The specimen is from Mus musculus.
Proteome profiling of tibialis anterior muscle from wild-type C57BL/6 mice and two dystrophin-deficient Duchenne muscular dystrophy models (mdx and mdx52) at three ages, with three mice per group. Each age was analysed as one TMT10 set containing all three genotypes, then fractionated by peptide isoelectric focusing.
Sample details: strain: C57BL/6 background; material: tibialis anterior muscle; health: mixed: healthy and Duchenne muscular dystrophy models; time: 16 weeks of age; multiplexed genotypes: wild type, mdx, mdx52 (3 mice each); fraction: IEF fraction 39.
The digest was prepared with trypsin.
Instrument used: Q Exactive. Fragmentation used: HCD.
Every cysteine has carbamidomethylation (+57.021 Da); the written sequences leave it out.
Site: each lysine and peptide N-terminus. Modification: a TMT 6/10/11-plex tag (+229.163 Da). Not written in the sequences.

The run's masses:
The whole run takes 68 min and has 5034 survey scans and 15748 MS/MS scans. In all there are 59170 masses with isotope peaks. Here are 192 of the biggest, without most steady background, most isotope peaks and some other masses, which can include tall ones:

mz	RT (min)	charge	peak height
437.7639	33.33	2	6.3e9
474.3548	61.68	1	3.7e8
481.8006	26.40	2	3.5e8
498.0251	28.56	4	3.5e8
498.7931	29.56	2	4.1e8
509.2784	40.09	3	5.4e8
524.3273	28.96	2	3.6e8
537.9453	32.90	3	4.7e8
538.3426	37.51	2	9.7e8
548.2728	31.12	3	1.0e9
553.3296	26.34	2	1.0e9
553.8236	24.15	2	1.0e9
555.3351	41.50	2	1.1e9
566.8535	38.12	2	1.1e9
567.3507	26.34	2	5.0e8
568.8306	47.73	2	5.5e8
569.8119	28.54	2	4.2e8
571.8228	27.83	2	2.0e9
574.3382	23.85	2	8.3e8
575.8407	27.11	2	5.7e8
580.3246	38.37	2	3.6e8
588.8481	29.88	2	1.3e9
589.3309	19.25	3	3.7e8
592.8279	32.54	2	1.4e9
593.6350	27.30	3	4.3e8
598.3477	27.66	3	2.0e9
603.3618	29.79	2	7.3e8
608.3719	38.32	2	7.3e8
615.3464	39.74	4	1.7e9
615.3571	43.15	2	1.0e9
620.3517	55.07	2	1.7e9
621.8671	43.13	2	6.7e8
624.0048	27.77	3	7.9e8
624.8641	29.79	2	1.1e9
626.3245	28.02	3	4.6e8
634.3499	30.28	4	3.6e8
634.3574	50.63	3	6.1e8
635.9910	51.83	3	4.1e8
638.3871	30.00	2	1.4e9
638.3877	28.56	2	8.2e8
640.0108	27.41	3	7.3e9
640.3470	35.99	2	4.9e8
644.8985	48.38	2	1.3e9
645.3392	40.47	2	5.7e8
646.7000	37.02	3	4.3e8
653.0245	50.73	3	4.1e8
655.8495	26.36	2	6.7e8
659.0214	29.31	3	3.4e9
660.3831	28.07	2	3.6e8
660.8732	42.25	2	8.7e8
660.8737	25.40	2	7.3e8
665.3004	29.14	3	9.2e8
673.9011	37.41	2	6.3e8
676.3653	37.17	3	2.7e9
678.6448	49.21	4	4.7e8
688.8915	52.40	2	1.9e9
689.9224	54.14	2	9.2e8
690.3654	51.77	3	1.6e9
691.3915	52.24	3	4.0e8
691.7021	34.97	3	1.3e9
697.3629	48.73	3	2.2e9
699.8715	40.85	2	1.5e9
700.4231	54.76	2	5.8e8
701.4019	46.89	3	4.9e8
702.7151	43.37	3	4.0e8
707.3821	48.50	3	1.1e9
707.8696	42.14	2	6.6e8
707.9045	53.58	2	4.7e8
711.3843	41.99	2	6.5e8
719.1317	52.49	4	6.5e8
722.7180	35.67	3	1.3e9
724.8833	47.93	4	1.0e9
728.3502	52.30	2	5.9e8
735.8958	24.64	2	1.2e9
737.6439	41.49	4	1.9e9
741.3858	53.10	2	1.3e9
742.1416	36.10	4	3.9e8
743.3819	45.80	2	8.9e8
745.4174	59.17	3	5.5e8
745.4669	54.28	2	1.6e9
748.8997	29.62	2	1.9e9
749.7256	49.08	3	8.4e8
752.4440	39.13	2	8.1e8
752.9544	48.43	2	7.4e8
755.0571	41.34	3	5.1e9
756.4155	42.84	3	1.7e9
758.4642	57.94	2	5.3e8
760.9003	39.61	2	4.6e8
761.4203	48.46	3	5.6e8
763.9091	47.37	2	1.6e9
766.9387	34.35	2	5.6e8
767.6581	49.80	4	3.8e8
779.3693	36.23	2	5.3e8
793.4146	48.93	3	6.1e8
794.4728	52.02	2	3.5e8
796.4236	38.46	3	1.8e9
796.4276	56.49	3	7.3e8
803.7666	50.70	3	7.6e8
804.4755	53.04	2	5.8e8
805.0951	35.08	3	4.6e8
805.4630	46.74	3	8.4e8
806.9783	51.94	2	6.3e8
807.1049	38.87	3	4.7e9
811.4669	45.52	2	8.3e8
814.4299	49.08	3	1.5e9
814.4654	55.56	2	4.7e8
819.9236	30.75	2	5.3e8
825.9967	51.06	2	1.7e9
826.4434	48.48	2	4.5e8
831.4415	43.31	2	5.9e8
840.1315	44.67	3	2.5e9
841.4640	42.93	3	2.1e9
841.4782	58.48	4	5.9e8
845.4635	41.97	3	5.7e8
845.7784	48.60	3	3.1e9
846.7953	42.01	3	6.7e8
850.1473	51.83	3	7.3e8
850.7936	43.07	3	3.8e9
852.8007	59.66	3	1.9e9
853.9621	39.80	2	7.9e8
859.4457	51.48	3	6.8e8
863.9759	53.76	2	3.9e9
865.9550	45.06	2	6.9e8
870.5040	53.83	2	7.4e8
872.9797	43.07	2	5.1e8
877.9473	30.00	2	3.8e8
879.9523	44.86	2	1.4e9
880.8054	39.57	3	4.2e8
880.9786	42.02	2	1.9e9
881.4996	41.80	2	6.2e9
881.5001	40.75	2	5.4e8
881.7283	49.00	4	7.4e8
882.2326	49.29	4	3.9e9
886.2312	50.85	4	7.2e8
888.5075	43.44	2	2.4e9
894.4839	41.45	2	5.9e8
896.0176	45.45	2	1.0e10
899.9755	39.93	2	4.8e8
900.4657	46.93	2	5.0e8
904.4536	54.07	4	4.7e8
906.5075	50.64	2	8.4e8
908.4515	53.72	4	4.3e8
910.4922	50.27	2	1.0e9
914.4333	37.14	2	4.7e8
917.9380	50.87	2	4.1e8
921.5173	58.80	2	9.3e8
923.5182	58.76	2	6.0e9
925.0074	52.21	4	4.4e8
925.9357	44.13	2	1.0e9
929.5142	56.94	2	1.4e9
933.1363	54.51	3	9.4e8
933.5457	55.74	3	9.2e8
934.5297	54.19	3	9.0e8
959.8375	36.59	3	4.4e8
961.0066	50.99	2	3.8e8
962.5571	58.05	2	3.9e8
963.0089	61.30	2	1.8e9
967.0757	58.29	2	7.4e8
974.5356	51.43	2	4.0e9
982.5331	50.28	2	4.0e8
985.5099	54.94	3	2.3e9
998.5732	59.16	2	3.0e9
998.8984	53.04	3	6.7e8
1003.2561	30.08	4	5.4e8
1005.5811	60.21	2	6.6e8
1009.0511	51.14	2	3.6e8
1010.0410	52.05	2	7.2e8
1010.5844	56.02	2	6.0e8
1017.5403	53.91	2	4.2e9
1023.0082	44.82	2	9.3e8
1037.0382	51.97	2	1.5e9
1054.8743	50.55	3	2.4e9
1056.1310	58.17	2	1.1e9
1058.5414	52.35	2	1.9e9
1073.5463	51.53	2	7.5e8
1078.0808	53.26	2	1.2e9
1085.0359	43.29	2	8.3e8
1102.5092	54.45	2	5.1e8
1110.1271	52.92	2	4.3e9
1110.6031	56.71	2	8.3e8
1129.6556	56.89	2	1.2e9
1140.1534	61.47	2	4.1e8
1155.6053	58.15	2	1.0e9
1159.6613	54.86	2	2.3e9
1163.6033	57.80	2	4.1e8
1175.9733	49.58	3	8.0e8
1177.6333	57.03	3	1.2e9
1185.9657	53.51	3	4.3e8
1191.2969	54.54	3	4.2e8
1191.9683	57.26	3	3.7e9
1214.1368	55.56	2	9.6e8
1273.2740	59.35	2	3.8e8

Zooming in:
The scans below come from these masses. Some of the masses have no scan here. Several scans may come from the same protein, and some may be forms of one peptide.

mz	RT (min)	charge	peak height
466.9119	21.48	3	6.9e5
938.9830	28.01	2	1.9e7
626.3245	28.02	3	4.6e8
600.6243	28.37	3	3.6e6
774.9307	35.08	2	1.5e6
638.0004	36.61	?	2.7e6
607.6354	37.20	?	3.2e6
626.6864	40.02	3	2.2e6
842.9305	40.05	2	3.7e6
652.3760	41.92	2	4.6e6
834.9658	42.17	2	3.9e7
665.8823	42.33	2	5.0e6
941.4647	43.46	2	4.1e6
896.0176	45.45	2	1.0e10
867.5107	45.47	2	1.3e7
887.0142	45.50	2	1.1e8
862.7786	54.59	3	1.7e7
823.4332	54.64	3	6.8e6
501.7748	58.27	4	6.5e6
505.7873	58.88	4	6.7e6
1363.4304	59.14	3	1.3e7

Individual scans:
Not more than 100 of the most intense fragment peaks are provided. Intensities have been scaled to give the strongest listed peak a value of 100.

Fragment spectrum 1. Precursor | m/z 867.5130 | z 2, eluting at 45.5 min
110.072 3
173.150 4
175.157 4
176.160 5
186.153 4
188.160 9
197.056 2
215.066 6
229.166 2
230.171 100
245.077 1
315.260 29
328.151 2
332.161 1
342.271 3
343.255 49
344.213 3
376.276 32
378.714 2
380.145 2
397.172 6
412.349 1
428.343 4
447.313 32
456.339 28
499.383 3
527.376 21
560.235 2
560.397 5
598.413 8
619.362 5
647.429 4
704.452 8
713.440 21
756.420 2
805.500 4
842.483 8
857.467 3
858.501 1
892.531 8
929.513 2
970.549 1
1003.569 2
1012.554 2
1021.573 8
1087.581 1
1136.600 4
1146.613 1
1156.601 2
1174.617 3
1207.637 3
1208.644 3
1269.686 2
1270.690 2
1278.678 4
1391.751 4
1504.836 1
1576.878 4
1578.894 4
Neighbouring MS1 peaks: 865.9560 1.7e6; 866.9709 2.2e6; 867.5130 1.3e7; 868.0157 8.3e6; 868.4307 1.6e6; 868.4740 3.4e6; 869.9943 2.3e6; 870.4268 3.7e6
Proposed sequence: ILAADESTGSIAK, probability 90%
From: Fructose-bisphosphate aldolase A (Aldoa, P05064)
Peak labels: 230.171: intact tag, 245.077: internal DE, 315.260: a1, 343.255: b1, 376.276: y1, 428.343: a2, 447.313: y2, 456.339: b2, 499.383: a3, 527.376: b3, 560.397: y3, 598.413: b4, 647.429: y4, 704.452: y5, 713.440: b5, 805.500: y6, 842.483: b6, 858.501: precursor-H2O++, 892.531: y7, 929.513: b7, 1003.569: y8-H2O, 1012.554: b8-H2O, 1021.573: y8, 1087.581: b9, 1136.600: y9, 1156.601: b10-H2O, 1174.617: b10, 1207.637: y10, 1208.644: y10 isotope, 1269.686: b11-H2O, 1270.690: b11-H2O isotope, 1278.678: y11, 1391.751: y12

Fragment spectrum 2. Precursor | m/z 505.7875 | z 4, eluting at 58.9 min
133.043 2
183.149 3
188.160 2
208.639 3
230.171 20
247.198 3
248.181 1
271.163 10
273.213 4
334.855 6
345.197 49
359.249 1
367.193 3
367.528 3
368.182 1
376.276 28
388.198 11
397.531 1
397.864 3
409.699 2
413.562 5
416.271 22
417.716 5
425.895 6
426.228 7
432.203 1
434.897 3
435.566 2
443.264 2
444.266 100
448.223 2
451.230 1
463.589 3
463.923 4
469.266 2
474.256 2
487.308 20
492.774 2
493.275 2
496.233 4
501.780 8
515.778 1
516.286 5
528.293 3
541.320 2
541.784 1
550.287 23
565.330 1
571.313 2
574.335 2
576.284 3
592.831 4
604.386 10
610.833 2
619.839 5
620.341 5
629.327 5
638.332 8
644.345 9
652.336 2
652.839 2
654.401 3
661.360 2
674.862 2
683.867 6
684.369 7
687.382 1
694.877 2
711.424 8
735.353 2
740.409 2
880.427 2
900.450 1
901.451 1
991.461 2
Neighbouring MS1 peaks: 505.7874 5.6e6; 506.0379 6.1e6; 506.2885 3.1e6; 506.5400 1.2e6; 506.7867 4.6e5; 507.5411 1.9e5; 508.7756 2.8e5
Proposed sequence: DVPLGAPLCIIVEK with a calcium ion in place of two protons (+37.947 Da); the site is not settled, probability 90%
From: Dihydrolipoyllysine-residue acetyltransferase component of pyruvate dehydrogenase complex, mitochondrial (Dlat, Q8BMF4)
Peak labels: 133.043: imm(C(cam)), 230.171: intact tag, 345.197: b1, 359.249: y1-NH3, 376.276: y1, 416.271: a2, 444.266: b2, 541.320: b3, 571.313: y7++, 610.833: y8-H2O++, 619.839: y8++, 620.341: y8++ isotope, 654.401: b4, 674.862: y10-H2O++, 683.867: y10++, 684.369: y10++ isotope, 711.424: b5, 740.409: y11++

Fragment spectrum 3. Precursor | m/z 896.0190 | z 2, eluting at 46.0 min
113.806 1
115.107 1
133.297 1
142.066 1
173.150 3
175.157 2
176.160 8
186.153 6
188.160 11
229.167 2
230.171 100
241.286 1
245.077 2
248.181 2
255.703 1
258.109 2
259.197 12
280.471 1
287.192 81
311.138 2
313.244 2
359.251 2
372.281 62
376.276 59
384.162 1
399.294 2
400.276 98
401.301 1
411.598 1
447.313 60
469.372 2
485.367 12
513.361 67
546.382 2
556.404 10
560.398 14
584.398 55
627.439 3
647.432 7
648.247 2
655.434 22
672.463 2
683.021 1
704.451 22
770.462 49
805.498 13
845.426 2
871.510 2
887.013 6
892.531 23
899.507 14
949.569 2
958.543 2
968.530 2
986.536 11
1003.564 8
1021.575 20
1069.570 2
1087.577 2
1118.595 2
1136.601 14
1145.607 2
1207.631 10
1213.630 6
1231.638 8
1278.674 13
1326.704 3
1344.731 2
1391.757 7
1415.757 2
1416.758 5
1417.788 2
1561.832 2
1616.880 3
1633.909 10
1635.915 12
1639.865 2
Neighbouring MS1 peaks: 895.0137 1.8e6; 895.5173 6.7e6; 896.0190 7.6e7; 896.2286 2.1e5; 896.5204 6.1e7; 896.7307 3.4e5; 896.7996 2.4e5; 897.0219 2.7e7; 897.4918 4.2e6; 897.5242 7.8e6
Compared with scan 1, this peptide measures about 57.01 Da heavier. The two peak together, so the shorter may have broken off the longer in the ion source. Shared peaks include scan 1's y5, y6, y7, y8, y9, y10, y11 and y12. Shifted by that mass: that scan's b1 to 400.276 (b2 here), b2 to 513.361 (b3 here), b3 to 584.398 (b4 here), b4 to 655.434 (b5 here), b5 to 770.462 (b6 here).
Proposed sequence: GILAADESTGSIAK, probability 99%
From: Fructose-bisphosphate aldolase A (Aldoa, P05064)
Peak labels: 230.171: intact tag, 245.077: internal DE, 258.109: internal AAD, 259.197: a1, 287.192: b1, 359.251: y1-NH3, 372.281: a2, 376.276: y1, 400.276: b2, 447.313: y2, 485.367: a3, 513.361: b3, 556.404: a4, 560.398: y3, 584.398: b4, 627.439: a5, 647.432: y4, 655.434: b5, 704.451: y5, 770.462: b6, 805.498: y6, 871.510: a7, 887.013: precursor-H2O++, 892.531: y7, 899.507: b7, 958.543: a8, 968.530: b8-H2O, 986.536: b8, 1003.564: y8-H2O, 1021.575: y8, 1069.570: b9-H2O, 1087.577: b9, 1118.595: y9-H2O, 1136.601: y9, 1207.631: y10, 1213.630: b11-H2O, 1231.638: b11, 1278.674: y11, 1326.704: b12-H2O, 1344.731: b12, 1391.757: y12, 1415.757: b13

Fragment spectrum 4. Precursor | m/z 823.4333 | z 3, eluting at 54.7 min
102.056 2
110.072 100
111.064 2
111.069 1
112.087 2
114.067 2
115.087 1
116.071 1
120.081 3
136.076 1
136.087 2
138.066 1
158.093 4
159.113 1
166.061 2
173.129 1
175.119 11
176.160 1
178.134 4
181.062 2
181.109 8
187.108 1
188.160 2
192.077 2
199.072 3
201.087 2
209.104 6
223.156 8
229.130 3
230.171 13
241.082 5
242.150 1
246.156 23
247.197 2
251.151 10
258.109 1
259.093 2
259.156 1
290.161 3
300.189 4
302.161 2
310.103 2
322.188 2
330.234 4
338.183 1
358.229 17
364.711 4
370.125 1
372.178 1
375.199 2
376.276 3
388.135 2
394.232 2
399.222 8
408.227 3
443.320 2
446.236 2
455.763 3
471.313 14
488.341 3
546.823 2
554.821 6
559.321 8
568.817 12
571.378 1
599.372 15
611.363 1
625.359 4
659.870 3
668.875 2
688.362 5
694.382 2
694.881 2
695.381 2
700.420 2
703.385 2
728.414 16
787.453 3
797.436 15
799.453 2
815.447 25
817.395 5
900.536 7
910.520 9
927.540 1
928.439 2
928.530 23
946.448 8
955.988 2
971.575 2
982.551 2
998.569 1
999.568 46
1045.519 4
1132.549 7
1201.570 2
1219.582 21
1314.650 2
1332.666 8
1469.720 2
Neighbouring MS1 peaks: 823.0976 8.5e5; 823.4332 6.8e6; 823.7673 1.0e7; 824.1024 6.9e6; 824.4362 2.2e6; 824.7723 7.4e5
Proposed sequence: QLQESLAHLSSVEEELAEAR, probability 99%
From: FYVE and coiled-coil domain-containing protein 1 (Fyco1, Q8VDC1)
Peak labels: 102.056: imm(E), 110.072: imm(H), 112.087: imm(R-NH3), 158.093: y1-NH3, 159.113: internal SV-CO, 175.119: y1, 181.109: internal AH-CO, 187.108: internal SV, 201.087: internal AE, 209.104: internal AH, 223.156: internal HL-CO, 229.130: y2-NH3, 230.171: intact tag, 241.082: internal EE-H2O, 242.150: internal LQ, 246.156: y2, 251.151: internal HL, 258.109: internal QE, 259.093: internal EE, 322.188: internal LAH, 330.234: a1, 338.183: internal HLS, 358.229: b1, 370.125: internal EEE-H2O, 372.178: internal EEL, 375.199: y3, 388.135: internal EEE, 443.320: a2, 446.236: y4, 471.313: b2, 559.321: y5, 568.817: b8++, 571.378: a3, 599.372: b3, 625.359: b9++, 659.870: b10-H2O++, 668.875: b10++, 688.362: y6, 700.420: a4, 703.385: b11-H2O++, 728.414: b4, 787.453: a5, 797.436: b5-H2O, 815.447: b5, 900.536: a6, 910.520: b6-H2O, 928.439: y8-H2O, 928.530: b6, 946.448: y8, 971.575: a7, 999.568: b7, 1045.519: y9, 1132.549: y10, 1201.570: y11-H2O, 1219.582: y11, 1314.650: y12-H2O, 1332.666: y12, 1469.720: y13

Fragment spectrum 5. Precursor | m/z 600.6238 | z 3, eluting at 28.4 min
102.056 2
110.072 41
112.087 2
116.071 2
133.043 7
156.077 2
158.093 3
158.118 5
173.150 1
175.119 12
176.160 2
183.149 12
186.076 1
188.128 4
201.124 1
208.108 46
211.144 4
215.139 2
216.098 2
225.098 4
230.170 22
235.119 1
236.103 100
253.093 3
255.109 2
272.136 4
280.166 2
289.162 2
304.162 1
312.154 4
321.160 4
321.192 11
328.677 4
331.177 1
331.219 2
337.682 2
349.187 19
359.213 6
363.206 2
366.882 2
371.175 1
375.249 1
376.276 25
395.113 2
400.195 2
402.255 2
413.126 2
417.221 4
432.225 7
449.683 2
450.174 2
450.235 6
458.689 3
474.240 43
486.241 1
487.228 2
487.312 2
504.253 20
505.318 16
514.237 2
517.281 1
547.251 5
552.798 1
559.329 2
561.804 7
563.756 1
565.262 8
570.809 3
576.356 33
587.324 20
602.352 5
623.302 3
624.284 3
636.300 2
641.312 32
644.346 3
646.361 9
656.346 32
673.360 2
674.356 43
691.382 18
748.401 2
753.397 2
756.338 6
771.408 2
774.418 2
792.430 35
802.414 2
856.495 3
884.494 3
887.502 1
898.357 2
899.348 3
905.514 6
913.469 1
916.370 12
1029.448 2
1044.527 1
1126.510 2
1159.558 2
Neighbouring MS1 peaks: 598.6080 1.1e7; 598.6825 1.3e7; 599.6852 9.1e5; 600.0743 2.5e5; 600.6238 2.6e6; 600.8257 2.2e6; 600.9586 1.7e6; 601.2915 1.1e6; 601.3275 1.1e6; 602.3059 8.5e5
Proposed sequence: EDLSPICDHSQNR, probability 99%
From: Tyrosine-protein phosphatase non-receptor type 2 (Ptpn2, Q06180)
Peak labels: 102.056: imm(E), 110.072: imm(H), 112.087: imm(R-NH3), 133.043: imm(C(cam)), 158.093: y1-NH3, 175.119: y1, 183.149: internal PI-CO, 201.124: internal LS, 211.144: internal PI, 216.098: internal SQ, 225.098: internal HS, 230.170: intact tag, 253.093: internal DH, 272.136: y2-NH3, 289.162: y2, 312.154: y5-H2O++, 321.160: y5++, 331.219: a1, 359.213: b1, 371.175: internal PIC, 400.195: y3-NH3, 413.126: internal CDH, 417.221: y3, 449.683: y7-H2O++, 450.174: y7-NH3++, 458.689: y7++, 474.240: b2, 486.241: y4-H2O, 487.228: y4-NH3, 504.253: y4, 559.329: a3, 563.756: y9++, 587.324: b3, 623.302: y5-H2O, 624.284: y5-NH3, 641.312: y5, 646.361: a4, 656.346: b4-H2O, 674.356: b4, 753.397: b5-H2O, 756.338: y6, 771.408: b5, 856.495: a6, 884.494: b6, 898.357: y7-H2O, 899.348: y7-NH3, 916.370: y7, 1029.448: y8, 1044.527: b7, 1126.510: y9, 1159.558: b8

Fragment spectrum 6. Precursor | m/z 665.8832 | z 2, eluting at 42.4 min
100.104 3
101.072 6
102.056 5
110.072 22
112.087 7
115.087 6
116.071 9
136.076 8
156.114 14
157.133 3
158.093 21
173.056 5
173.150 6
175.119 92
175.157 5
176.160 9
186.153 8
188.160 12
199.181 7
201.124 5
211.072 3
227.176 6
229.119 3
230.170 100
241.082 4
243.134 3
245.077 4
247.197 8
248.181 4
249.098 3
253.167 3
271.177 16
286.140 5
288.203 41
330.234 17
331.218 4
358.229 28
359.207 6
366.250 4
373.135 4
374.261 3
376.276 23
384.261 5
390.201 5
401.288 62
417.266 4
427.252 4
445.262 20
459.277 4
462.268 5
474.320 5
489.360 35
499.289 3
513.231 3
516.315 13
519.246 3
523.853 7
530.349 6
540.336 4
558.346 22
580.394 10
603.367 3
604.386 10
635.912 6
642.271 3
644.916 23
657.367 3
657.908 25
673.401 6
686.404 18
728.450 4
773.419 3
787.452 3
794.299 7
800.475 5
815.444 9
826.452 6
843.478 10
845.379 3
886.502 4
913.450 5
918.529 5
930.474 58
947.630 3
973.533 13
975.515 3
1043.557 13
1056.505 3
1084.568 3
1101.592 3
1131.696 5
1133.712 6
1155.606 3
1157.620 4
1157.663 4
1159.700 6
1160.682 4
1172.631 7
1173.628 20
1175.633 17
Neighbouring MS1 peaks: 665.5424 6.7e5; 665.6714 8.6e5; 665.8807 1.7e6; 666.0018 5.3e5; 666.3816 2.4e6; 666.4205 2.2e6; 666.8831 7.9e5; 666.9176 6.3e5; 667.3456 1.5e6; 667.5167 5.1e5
Proposed sequence: QSLQEDLLR, probability 99%
From: DNA mismatch repair protein Msh2 (Msh2, P43247)
Peak labels: 101.072: imm(Q), 102.056: imm(E), 112.087: imm(R-NH3), 158.093: y1-NH3, 175.119: y1, 199.181: internal LL-CO, 201.124: internal SL, 227.176: internal LL, 229.119: internal DL, 230.170: intact tag, 245.077: internal ED, 271.177: y2-NH3, 288.203: y2, 330.234: a1, 358.229: b1, 373.135: internal QED, 384.261: y3-NH3, 401.288: y3, 417.266: a2, 427.252: b2-H2O, 445.262: b2, 499.289: y4-NH3, 516.315: y4, 530.349: a3, 540.336: b3-H2O, 558.346: b3, 657.367: precursor-NH3++, 686.404: b4, 773.419: y6, 787.452: a5, 815.444: b5, 886.502: y7, 913.450: b6-NH3, 930.474: b6, 973.533: y8, 1043.557: b7

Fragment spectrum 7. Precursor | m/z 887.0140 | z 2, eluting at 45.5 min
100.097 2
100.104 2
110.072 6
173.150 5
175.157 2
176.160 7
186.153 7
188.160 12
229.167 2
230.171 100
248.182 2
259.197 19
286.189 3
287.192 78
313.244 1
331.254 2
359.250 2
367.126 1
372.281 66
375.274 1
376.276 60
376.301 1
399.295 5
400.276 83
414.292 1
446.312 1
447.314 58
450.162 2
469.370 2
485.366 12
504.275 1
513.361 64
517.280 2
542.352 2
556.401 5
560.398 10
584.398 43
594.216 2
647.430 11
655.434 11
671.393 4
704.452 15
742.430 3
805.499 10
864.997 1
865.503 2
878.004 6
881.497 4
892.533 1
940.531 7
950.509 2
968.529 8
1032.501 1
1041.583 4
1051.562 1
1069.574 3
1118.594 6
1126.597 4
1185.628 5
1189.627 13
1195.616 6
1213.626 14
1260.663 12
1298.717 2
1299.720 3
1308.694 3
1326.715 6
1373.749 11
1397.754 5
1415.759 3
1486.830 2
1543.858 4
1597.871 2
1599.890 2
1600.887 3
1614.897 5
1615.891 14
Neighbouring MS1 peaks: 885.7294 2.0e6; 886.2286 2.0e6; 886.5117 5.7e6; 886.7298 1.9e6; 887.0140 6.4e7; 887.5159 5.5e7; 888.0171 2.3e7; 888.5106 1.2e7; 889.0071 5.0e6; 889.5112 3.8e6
Relative to scan 3, this peptide measures about 18.01 Da lighter. Shared peaks include that scan's b5, y1, y2, y3, y4, y5, y6 and y7. Moved by the same mass: that scan's b7 to 881.497, b8 to 968.529, b9 to 1069.574, b11 to 1213.626, b12 to 1326.715.
Proposed sequence: GILAAD[Dehydrated]ESTGSIAK, probability 75% / GILAADE[Dehydrated]STGSIAK, probability 10%
The site of the modification is ambiguous.
From: Fructose-bisphosphate aldolase A (Aldoa, P05064)
Peak labels (top candidate): 230.171: intact tag, 259.197: a1, 287.192: b1, 359.250: y1-NH3, 372.281: a2, 376.276: y1, 400.276: b2, 447.314: y2, 485.366: a3, 513.361: b3, 556.401: a4, 560.398: y3, 584.398: b4, 647.430: y4, 655.434: b5, 704.452: y5, 805.499: y6, 878.004: precursor-H2O++, 881.497: b7, 892.533: y7, 940.531: a8, 950.509: b8-H2O, 968.529: b8, 1041.583: a9, 1051.562: b9-H2O, 1069.574: b9, 1118.594: y9, 1126.597: b10, 1185.628: a11, 1189.627: y10, 1195.616: b11-H2O, 1213.626: b11, 1260.663: y11, 1298.717: a12, 1299.720: a12 isotope, 1308.694: b12-H2O, 1326.715: b12, 1373.749: y12, 1397.754: b13, 1486.830: y13

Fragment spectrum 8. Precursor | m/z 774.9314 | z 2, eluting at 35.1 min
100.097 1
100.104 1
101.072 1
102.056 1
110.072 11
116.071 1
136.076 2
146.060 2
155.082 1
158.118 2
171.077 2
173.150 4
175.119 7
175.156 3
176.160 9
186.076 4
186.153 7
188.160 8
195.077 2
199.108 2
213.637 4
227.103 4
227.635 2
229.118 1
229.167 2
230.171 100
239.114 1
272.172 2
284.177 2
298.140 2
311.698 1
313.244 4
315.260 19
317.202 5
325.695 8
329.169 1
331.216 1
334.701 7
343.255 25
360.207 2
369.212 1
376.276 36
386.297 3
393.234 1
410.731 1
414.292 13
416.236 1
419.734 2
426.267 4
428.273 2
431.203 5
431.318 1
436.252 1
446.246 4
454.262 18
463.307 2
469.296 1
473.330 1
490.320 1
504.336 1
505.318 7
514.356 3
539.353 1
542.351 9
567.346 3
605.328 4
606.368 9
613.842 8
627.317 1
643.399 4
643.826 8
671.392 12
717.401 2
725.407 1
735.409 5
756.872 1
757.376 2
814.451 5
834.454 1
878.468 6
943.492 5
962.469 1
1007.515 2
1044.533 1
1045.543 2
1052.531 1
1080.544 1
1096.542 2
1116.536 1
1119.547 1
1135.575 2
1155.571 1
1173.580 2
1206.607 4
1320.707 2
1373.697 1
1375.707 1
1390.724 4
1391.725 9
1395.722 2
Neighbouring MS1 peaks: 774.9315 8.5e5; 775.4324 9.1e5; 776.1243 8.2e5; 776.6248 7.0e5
Proposed sequence: LAQEE[Methyl]ETEK, probability 90%
From: Ankyrin repeat domain-containing protein 2 (Ankrd2, Q9WV06)
Peak labels: 101.072: imm(Q), 102.056: imm(E), 230.171: intact tag, 315.260: a1, 343.255: b1, 376.276: y1, 386.297: a2, 414.292: b2, 505.318: y2, 514.356: a3, 542.351: b3, 606.368: y3, 643.399: a4, 671.392: b4, 717.401: y4-H2O, 735.409: y4, 814.451: b5, 878.468: y5, 943.492: b6, 1007.515: y6, 1044.533: b7, 1045.543: b7 isotope, 1135.575: y7, 1155.571: b8-H2O, 1173.580: b8, 1206.607: y8

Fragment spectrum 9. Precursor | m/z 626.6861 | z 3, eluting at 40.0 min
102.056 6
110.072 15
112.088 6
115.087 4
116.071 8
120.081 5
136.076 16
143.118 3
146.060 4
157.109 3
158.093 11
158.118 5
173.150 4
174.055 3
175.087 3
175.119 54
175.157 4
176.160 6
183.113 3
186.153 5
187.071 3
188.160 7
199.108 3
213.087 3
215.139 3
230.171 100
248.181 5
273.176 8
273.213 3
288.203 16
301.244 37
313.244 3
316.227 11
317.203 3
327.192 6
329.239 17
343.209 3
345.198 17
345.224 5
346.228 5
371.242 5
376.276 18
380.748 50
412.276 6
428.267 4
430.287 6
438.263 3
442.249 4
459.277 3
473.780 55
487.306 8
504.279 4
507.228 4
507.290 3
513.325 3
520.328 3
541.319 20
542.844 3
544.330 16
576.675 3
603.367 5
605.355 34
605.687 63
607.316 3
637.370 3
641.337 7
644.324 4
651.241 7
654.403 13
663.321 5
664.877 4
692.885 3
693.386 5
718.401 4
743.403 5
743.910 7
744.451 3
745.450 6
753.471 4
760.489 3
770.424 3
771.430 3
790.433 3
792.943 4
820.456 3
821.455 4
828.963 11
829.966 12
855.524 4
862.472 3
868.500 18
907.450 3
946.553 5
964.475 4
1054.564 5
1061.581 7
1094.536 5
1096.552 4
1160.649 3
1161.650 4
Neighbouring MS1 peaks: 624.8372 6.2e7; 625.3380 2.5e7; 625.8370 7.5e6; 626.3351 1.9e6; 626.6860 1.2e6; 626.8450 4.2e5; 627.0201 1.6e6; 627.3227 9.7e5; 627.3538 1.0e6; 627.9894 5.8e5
Proposed sequence: VM[Oxidation]EIVDADEKVR, probability 99%
From: FACT complex subunit SPT16 (Supt16h, Q920B9)
Peak labels: 102.056: imm(E), 112.088: imm(R-NH3), 157.109: y1-H2O, 158.093: y1-NH3, 175.119: y1, 230.171: intact tag, 301.244: a1, 316.227: y3++, 329.239: b1, 380.748: y4++, 412.276: b2-CH4SO, 438.263: y5++, 473.780: y6++, 541.319: b3-CH4SO, 605.355: precursor-CH4SO+++, 605.687: precursor-CH4SO+++ isotope, 637.370: y9++, 654.403: b4-CH4SO, 692.885: y10-H2O++, 693.386: y10-H2O++ isotope, 718.401: b4, 753.471: b5-CH4SO, 760.489: y4, 868.500: b6-CH4SO, 946.553: y6, 1054.564: b8-CH4SO, 1061.581: y7, 1160.649: y8, 1161.650: y8 isotope

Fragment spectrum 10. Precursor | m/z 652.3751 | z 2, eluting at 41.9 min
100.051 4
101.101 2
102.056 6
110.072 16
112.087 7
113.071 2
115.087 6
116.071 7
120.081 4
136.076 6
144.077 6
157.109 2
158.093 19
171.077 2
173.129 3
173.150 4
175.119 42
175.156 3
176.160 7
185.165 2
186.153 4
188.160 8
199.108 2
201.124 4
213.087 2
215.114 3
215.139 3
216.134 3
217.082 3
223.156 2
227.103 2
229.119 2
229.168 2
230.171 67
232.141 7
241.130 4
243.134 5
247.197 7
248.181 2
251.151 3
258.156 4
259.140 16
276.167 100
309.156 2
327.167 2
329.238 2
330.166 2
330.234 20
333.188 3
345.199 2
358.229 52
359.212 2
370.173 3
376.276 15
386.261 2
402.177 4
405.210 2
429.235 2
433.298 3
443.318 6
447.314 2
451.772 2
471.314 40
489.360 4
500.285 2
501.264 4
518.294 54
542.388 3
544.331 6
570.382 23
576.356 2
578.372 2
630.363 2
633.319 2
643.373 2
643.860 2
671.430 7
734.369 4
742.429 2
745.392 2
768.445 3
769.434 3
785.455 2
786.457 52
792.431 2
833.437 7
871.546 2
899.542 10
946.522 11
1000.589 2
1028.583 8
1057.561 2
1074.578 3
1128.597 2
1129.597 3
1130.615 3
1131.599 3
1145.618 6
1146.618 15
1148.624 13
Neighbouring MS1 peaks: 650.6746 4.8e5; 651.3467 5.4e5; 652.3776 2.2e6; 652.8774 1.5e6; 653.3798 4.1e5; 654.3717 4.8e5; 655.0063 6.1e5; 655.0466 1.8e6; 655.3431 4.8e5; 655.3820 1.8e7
Proposed sequence: QLVTDLETR, probability 99%
From: Caspase-9 (Casp9, Q8C3Q9)
Peak labels: 102.056: imm(E), 112.087: imm(R-NH3), 157.109: y1-H2O, 158.093: y1-NH3, 173.129: internal VT-CO, 175.119: y1, 201.124: internal VT, 215.139: internal LE-CO, 217.082: internal TD, 229.119: internal DL, 230.171: intact tag, 243.134: internal LE, 258.156: y2-H2O, 259.140: y2-NH3, 276.167: y2, 330.166: internal TDL, 330.234: a1, 358.229: b1, 405.210: y3, 429.235: internal LVTD, 443.318: a2, 471.314: b2, 500.285: y4-H2O, 501.264: y4-NH3, 518.294: y4, 542.388: a3, 570.382: b3, 633.319: y5, 643.373: precursor-H2O++, 643.860: precursor-NH3++, 671.430: b4, 734.369: y6, 768.445: b5-H2O, 769.434: b5-NH3, 786.457: b5, 833.437: y7, 871.546: a6, 899.542: b6, 946.522: y8, 1000.589: a7, 1028.583: b7

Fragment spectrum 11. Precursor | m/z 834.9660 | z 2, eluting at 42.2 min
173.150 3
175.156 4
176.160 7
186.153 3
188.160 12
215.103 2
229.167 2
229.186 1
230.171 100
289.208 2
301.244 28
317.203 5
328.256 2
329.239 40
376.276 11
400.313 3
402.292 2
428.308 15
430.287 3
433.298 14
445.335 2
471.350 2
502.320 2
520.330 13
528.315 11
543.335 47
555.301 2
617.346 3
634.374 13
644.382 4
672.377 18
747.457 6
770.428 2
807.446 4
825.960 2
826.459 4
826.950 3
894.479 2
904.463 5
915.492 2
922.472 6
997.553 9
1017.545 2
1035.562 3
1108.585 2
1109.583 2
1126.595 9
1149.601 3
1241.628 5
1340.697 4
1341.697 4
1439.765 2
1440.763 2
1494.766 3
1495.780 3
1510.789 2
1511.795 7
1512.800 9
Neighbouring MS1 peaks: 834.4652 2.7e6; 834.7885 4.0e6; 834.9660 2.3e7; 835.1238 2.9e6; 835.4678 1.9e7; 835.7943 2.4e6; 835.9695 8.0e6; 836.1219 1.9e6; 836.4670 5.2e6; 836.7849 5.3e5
Proposed sequence: VVDEYSLNSGK, probability 99%
From: Hexokinase-1 (Hk1, P17710)
Peak labels: 215.103: internal VD, 230.171: intact tag, 301.244: a1, 329.239: b1, 376.276: y1, 400.313: a2, 428.308: b2, 433.298: y2, 502.320: y3-H2O, 520.330: y3, 543.335: b3, 617.346: y4-NH3, 634.374: y4, 644.382: a4, 672.377: b4, 747.457: y5, 825.960: precursor-H2O++, 826.459: precursor-NH3++, 894.479: a6, 904.463: b6-H2O, 922.472: b6, 997.553: y7, 1017.545: b7-H2O, 1035.562: b7, 1108.585: y8-H2O, 1109.583: y8-H2O isotope, 1126.595: y8, 1149.601: b8, 1241.628: y9, 1340.697: y10, 1341.697: y10 isotope

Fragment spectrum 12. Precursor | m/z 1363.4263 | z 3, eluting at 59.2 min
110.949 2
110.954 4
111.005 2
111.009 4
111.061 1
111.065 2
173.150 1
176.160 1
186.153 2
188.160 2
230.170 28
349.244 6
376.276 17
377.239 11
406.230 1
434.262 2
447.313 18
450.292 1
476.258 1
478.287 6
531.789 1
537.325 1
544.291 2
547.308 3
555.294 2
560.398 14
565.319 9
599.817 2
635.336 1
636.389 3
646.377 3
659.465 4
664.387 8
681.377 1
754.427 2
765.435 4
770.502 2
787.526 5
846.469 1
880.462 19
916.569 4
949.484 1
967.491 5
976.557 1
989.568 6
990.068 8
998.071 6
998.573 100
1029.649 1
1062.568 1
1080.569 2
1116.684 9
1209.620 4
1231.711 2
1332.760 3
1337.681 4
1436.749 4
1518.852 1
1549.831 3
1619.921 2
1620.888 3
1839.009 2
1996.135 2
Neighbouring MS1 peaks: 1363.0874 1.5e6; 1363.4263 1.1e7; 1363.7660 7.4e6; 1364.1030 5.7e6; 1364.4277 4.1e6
Proposed sequence: no peptide assigned

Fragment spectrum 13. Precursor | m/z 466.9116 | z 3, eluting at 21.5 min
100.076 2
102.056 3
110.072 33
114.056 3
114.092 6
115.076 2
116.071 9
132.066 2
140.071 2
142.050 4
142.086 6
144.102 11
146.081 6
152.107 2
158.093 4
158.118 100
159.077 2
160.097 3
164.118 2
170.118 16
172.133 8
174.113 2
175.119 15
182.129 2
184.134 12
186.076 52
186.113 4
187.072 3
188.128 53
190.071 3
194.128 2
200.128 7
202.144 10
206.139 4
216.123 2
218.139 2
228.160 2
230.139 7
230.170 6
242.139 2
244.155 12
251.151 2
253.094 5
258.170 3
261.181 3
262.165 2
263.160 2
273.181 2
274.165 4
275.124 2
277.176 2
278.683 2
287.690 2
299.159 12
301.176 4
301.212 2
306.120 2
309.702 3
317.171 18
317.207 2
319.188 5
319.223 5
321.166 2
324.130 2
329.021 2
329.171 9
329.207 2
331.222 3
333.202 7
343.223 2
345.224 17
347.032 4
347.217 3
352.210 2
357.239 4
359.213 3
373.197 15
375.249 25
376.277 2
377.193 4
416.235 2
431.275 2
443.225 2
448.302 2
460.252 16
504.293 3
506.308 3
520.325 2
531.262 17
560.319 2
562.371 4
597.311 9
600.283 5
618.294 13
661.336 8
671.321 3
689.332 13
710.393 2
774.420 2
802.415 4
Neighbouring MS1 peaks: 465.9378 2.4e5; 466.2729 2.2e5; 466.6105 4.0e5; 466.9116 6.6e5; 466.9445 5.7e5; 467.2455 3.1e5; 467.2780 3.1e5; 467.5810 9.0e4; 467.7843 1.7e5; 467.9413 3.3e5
Proposed sequence: EGDSALHDAVR, probability 99%
From: Ankyrin repeat domain-containing protein 2 (Ankrd2, Q9WV06)
Peak labels: 102.056: imm(E), 110.072: imm(H), 158.093: y1-NH3, 175.119: y1, 230.170: intact tag, 299.159: y5++, 324.130: internal HDA, 331.222: a1, 345.224: y3, 359.213: b1, 416.235: b2, 443.225: y4-NH3, 460.252: y4, 531.262: b3, 597.311: y5, 600.283: b4-H2O, 618.294: b4, 661.336: a5, 671.321: b5-H2O, 689.332: b5, 710.393: y6, 774.420: a6, 802.415: b6

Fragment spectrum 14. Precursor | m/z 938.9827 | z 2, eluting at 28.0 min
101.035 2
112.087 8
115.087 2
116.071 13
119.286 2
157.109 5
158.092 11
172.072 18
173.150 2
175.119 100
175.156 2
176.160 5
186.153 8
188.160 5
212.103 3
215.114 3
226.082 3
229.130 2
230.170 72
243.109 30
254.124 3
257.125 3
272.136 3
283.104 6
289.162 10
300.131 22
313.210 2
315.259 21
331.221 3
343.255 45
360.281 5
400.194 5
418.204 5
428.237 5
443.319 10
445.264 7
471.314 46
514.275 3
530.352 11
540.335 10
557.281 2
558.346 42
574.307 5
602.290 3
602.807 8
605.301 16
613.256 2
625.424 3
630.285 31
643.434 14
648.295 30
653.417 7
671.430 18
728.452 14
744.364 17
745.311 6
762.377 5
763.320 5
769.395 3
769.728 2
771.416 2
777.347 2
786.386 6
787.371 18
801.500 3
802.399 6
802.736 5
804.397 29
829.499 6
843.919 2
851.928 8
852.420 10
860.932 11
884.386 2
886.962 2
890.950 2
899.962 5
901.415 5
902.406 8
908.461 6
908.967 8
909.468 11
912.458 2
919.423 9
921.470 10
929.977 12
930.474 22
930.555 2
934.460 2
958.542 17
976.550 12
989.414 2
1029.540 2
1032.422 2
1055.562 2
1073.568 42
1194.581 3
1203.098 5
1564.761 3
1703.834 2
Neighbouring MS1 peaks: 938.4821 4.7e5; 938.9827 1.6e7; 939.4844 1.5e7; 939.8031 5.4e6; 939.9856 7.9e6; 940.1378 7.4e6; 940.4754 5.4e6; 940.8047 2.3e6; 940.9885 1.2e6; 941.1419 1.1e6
Proposed sequence: LQSIGTEN[Deamidated]TEENRR, probability 99%
From: Fructose-bisphosphate aldolase A (Aldoa, P05064)
Peak labels: 112.087: imm(R-NH3), 157.109: y1-H2O, 158.092: y1-NH3, 175.119: y1, 230.170: intact tag, 313.210: y2-H2O, 315.259: a1, 331.221: y2, 343.255: b1, 400.194: internal ENR, 428.237: y3-NH3, 443.319: a2, 445.264: y3, 471.314: b2, 530.352: a3, 540.335: b3-H2O, 557.281: y4-NH3, 558.346: b3, 574.307: y4, 643.434: a4, 653.417: b4-H2O, 671.430: b4, 728.452: b5, 786.386: y6-H2O, 787.371: y6-NH3, 801.500: a6, 804.397: y6, 829.499: b6, 851.928: b13++, 901.415: y7-H2O, 902.406: y7-NH3, 919.423: y7, 929.977: precursor-H2O++, 930.474: precursor-NH3++, 958.542: b7, 1055.562: b8-H2O, 1073.568: b8

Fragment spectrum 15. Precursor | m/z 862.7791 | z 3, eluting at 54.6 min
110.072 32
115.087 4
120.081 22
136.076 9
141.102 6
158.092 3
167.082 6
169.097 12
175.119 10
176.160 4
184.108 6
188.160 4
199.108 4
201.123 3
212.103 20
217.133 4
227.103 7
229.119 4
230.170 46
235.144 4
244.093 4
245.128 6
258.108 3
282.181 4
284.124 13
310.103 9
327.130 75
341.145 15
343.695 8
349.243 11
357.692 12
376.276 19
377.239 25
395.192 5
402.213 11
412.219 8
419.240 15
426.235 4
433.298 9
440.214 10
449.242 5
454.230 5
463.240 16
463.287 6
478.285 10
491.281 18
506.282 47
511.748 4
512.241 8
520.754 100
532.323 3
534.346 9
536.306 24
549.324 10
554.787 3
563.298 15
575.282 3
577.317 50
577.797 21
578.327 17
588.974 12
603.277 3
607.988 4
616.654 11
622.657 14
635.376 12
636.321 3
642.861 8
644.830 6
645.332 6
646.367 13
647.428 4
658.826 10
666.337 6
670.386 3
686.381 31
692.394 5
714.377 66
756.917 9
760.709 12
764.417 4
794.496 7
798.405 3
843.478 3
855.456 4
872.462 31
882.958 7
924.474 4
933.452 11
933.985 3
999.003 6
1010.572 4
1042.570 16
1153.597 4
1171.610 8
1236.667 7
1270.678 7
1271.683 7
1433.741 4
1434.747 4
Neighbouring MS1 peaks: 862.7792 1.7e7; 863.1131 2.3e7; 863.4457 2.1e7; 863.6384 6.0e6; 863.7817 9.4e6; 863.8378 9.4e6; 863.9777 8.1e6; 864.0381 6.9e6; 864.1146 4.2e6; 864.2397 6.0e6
Proposed sequence: FEAHPNDLYVEGLPENIPFR, probability 99%
From: General transcription factor II-I (Gtf2i, Q9ESZ8)
Peak labels: 110.072: imm(H), 120.081: imm(F), 136.076: imm(Y), 158.092: y1-NH3, 175.119: y1, 184.108: internal PN-CO, 199.108: internal PE-CO, 201.123: internal DL-CO, 212.103: internal PN, 217.133: internal PF-CO, 227.103: internal PE, 229.119: internal DL, 230.170: intact tag, 244.093: internal EN, 245.128: internal PF, 327.130: internal PND, 341.145: internal PEN, 349.243: a1, 357.692: b4++, 377.239: b1, 402.213: y3-NH3, 419.240: y3, 440.214: internal PNDL, 454.230: b6-H2O++, 463.240: b6++, 478.285: a2, 506.282: b2, 511.748: b7-H2O++, 512.241: b7-NH3++, 520.754: b7++, 532.323: y4, 549.324: a3, 577.317: b3, 577.797: y10-NH3++, 603.277: internal PNDLY, 646.367: y5, 658.826: b9++, 686.381: a4, 714.377: b4, 872.462: y7, 1042.570: y9, 1171.610: y10, 1270.678: y11, 1271.683: y11 isotope, 1433.741: y12, 1434.747: y12 isotope

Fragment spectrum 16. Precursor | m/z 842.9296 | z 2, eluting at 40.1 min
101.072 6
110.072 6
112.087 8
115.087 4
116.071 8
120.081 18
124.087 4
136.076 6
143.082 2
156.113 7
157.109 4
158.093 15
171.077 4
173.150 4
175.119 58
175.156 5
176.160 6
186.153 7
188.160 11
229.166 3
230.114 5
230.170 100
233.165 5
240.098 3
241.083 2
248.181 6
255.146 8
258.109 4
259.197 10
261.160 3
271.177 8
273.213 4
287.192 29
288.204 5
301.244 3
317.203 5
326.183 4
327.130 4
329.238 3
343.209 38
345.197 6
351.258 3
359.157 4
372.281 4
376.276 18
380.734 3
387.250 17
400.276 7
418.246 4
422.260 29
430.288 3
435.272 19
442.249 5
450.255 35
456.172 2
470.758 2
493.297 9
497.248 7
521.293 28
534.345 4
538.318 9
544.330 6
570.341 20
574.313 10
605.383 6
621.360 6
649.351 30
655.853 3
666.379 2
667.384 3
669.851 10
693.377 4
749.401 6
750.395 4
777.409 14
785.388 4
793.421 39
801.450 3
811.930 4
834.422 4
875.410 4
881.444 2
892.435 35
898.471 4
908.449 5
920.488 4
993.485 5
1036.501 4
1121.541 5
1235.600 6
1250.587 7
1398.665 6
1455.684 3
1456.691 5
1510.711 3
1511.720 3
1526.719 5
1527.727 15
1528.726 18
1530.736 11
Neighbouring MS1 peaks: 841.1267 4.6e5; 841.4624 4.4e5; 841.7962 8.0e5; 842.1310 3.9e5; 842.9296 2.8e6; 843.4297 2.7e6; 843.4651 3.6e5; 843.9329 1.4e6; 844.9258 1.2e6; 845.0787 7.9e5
Proposed sequence: GYAQQDTQEFLR, probability 99%
From: Ubiquitin carboxyl-terminal hydrolase 20 (Usp20, Q8C6M1)
Peak labels: 101.072: imm(Q), 112.087: imm(R-NH3), 120.081: imm(F), 136.076: imm(Y), 157.109: y1-H2O, 158.093: y1-NH3, 175.119: y1, 230.114: internal TQ, 230.170: intact tag, 233.165: internal FL-CO, 240.098: internal QE-H2O, 258.109: internal QE, 259.197: a1, 261.160: internal FL, 271.177: y2-NH3, 287.192: b1, 288.204: y2, 359.157: internal TQE, 418.246: y3-NH3, 422.260: a2, 435.272: y3, 450.255: b2, 493.297: a3, 521.293: b3, 621.360: a4, 649.351: b4, 777.409: b5, 793.421: y6, 834.422: precursor-NH3++, 875.410: b6-NH3, 892.435: b6, 908.449: y7, 993.485: b7, 1036.501: y8, 1121.541: b8, 1235.600: y10, 1250.587: b9, 1398.665: y11

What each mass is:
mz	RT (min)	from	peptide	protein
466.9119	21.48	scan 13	EGDSALHDAVR	Ankrd2
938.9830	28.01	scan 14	LQSIGTEN[Deamidated]TEENRR	Aldoa
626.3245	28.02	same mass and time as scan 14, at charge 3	LQSIGTEN[Deamidated]TEENRR	Aldoa
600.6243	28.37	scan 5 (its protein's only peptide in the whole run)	EDLSPICDHSQNR	Ptpn2 (rests on one peptide)
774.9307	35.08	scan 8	LAQEE[Methyl]ETEK	Ankrd2
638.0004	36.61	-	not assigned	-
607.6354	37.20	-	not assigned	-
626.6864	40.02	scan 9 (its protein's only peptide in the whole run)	VM[Oxidation]EIVDADEKVR	Supt16h (rests on one peptide)
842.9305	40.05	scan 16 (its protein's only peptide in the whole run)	GYAQQDTQEFLR	Usp20 (rests on one peptide)
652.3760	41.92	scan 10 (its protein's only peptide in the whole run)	QLVTDLETR	Casp9 (rests on one peptide)
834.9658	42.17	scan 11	VVDEYSLNSGK	Hk1
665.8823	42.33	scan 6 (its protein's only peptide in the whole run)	QSLQEDLLR	Msh2 (rests on one peptide)
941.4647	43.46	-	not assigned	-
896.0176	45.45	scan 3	GILAADESTGSIAK	Aldoa
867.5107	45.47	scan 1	ILAADESTGSIAK	Aldoa
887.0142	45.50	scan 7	GILAAD[Dehydrated]ESTGSIAK (site uncertain)	Aldoa
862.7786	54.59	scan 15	FEAHPNDLYVEGLPENIPFR	Gtf2i
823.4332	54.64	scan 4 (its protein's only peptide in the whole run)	QLQESLAHLSSVEEELAEAR	Fyco1 (rests on one peptide)
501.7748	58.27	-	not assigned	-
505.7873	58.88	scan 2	DVPLGAPLCIIVEK and a calcium ion in place of two protons (+37.947 Da), position not fixed by the fragments	Dlat
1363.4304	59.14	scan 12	not assigned	-

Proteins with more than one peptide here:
- Scans 1, 3, 7 and 14: 3 peptides of Fructose-bisphosphate aldolase A (Aldoa, P05064). These scans cover residues 29-42 and 44-57 of its 364 residues.
- Scans 8 and 13: 2 peptides of Ankyrin repeat domain-containing protein 2 (Ankrd2, Q9WV06). These scans cover residues 18-26 and 248-258 of its 328 residues.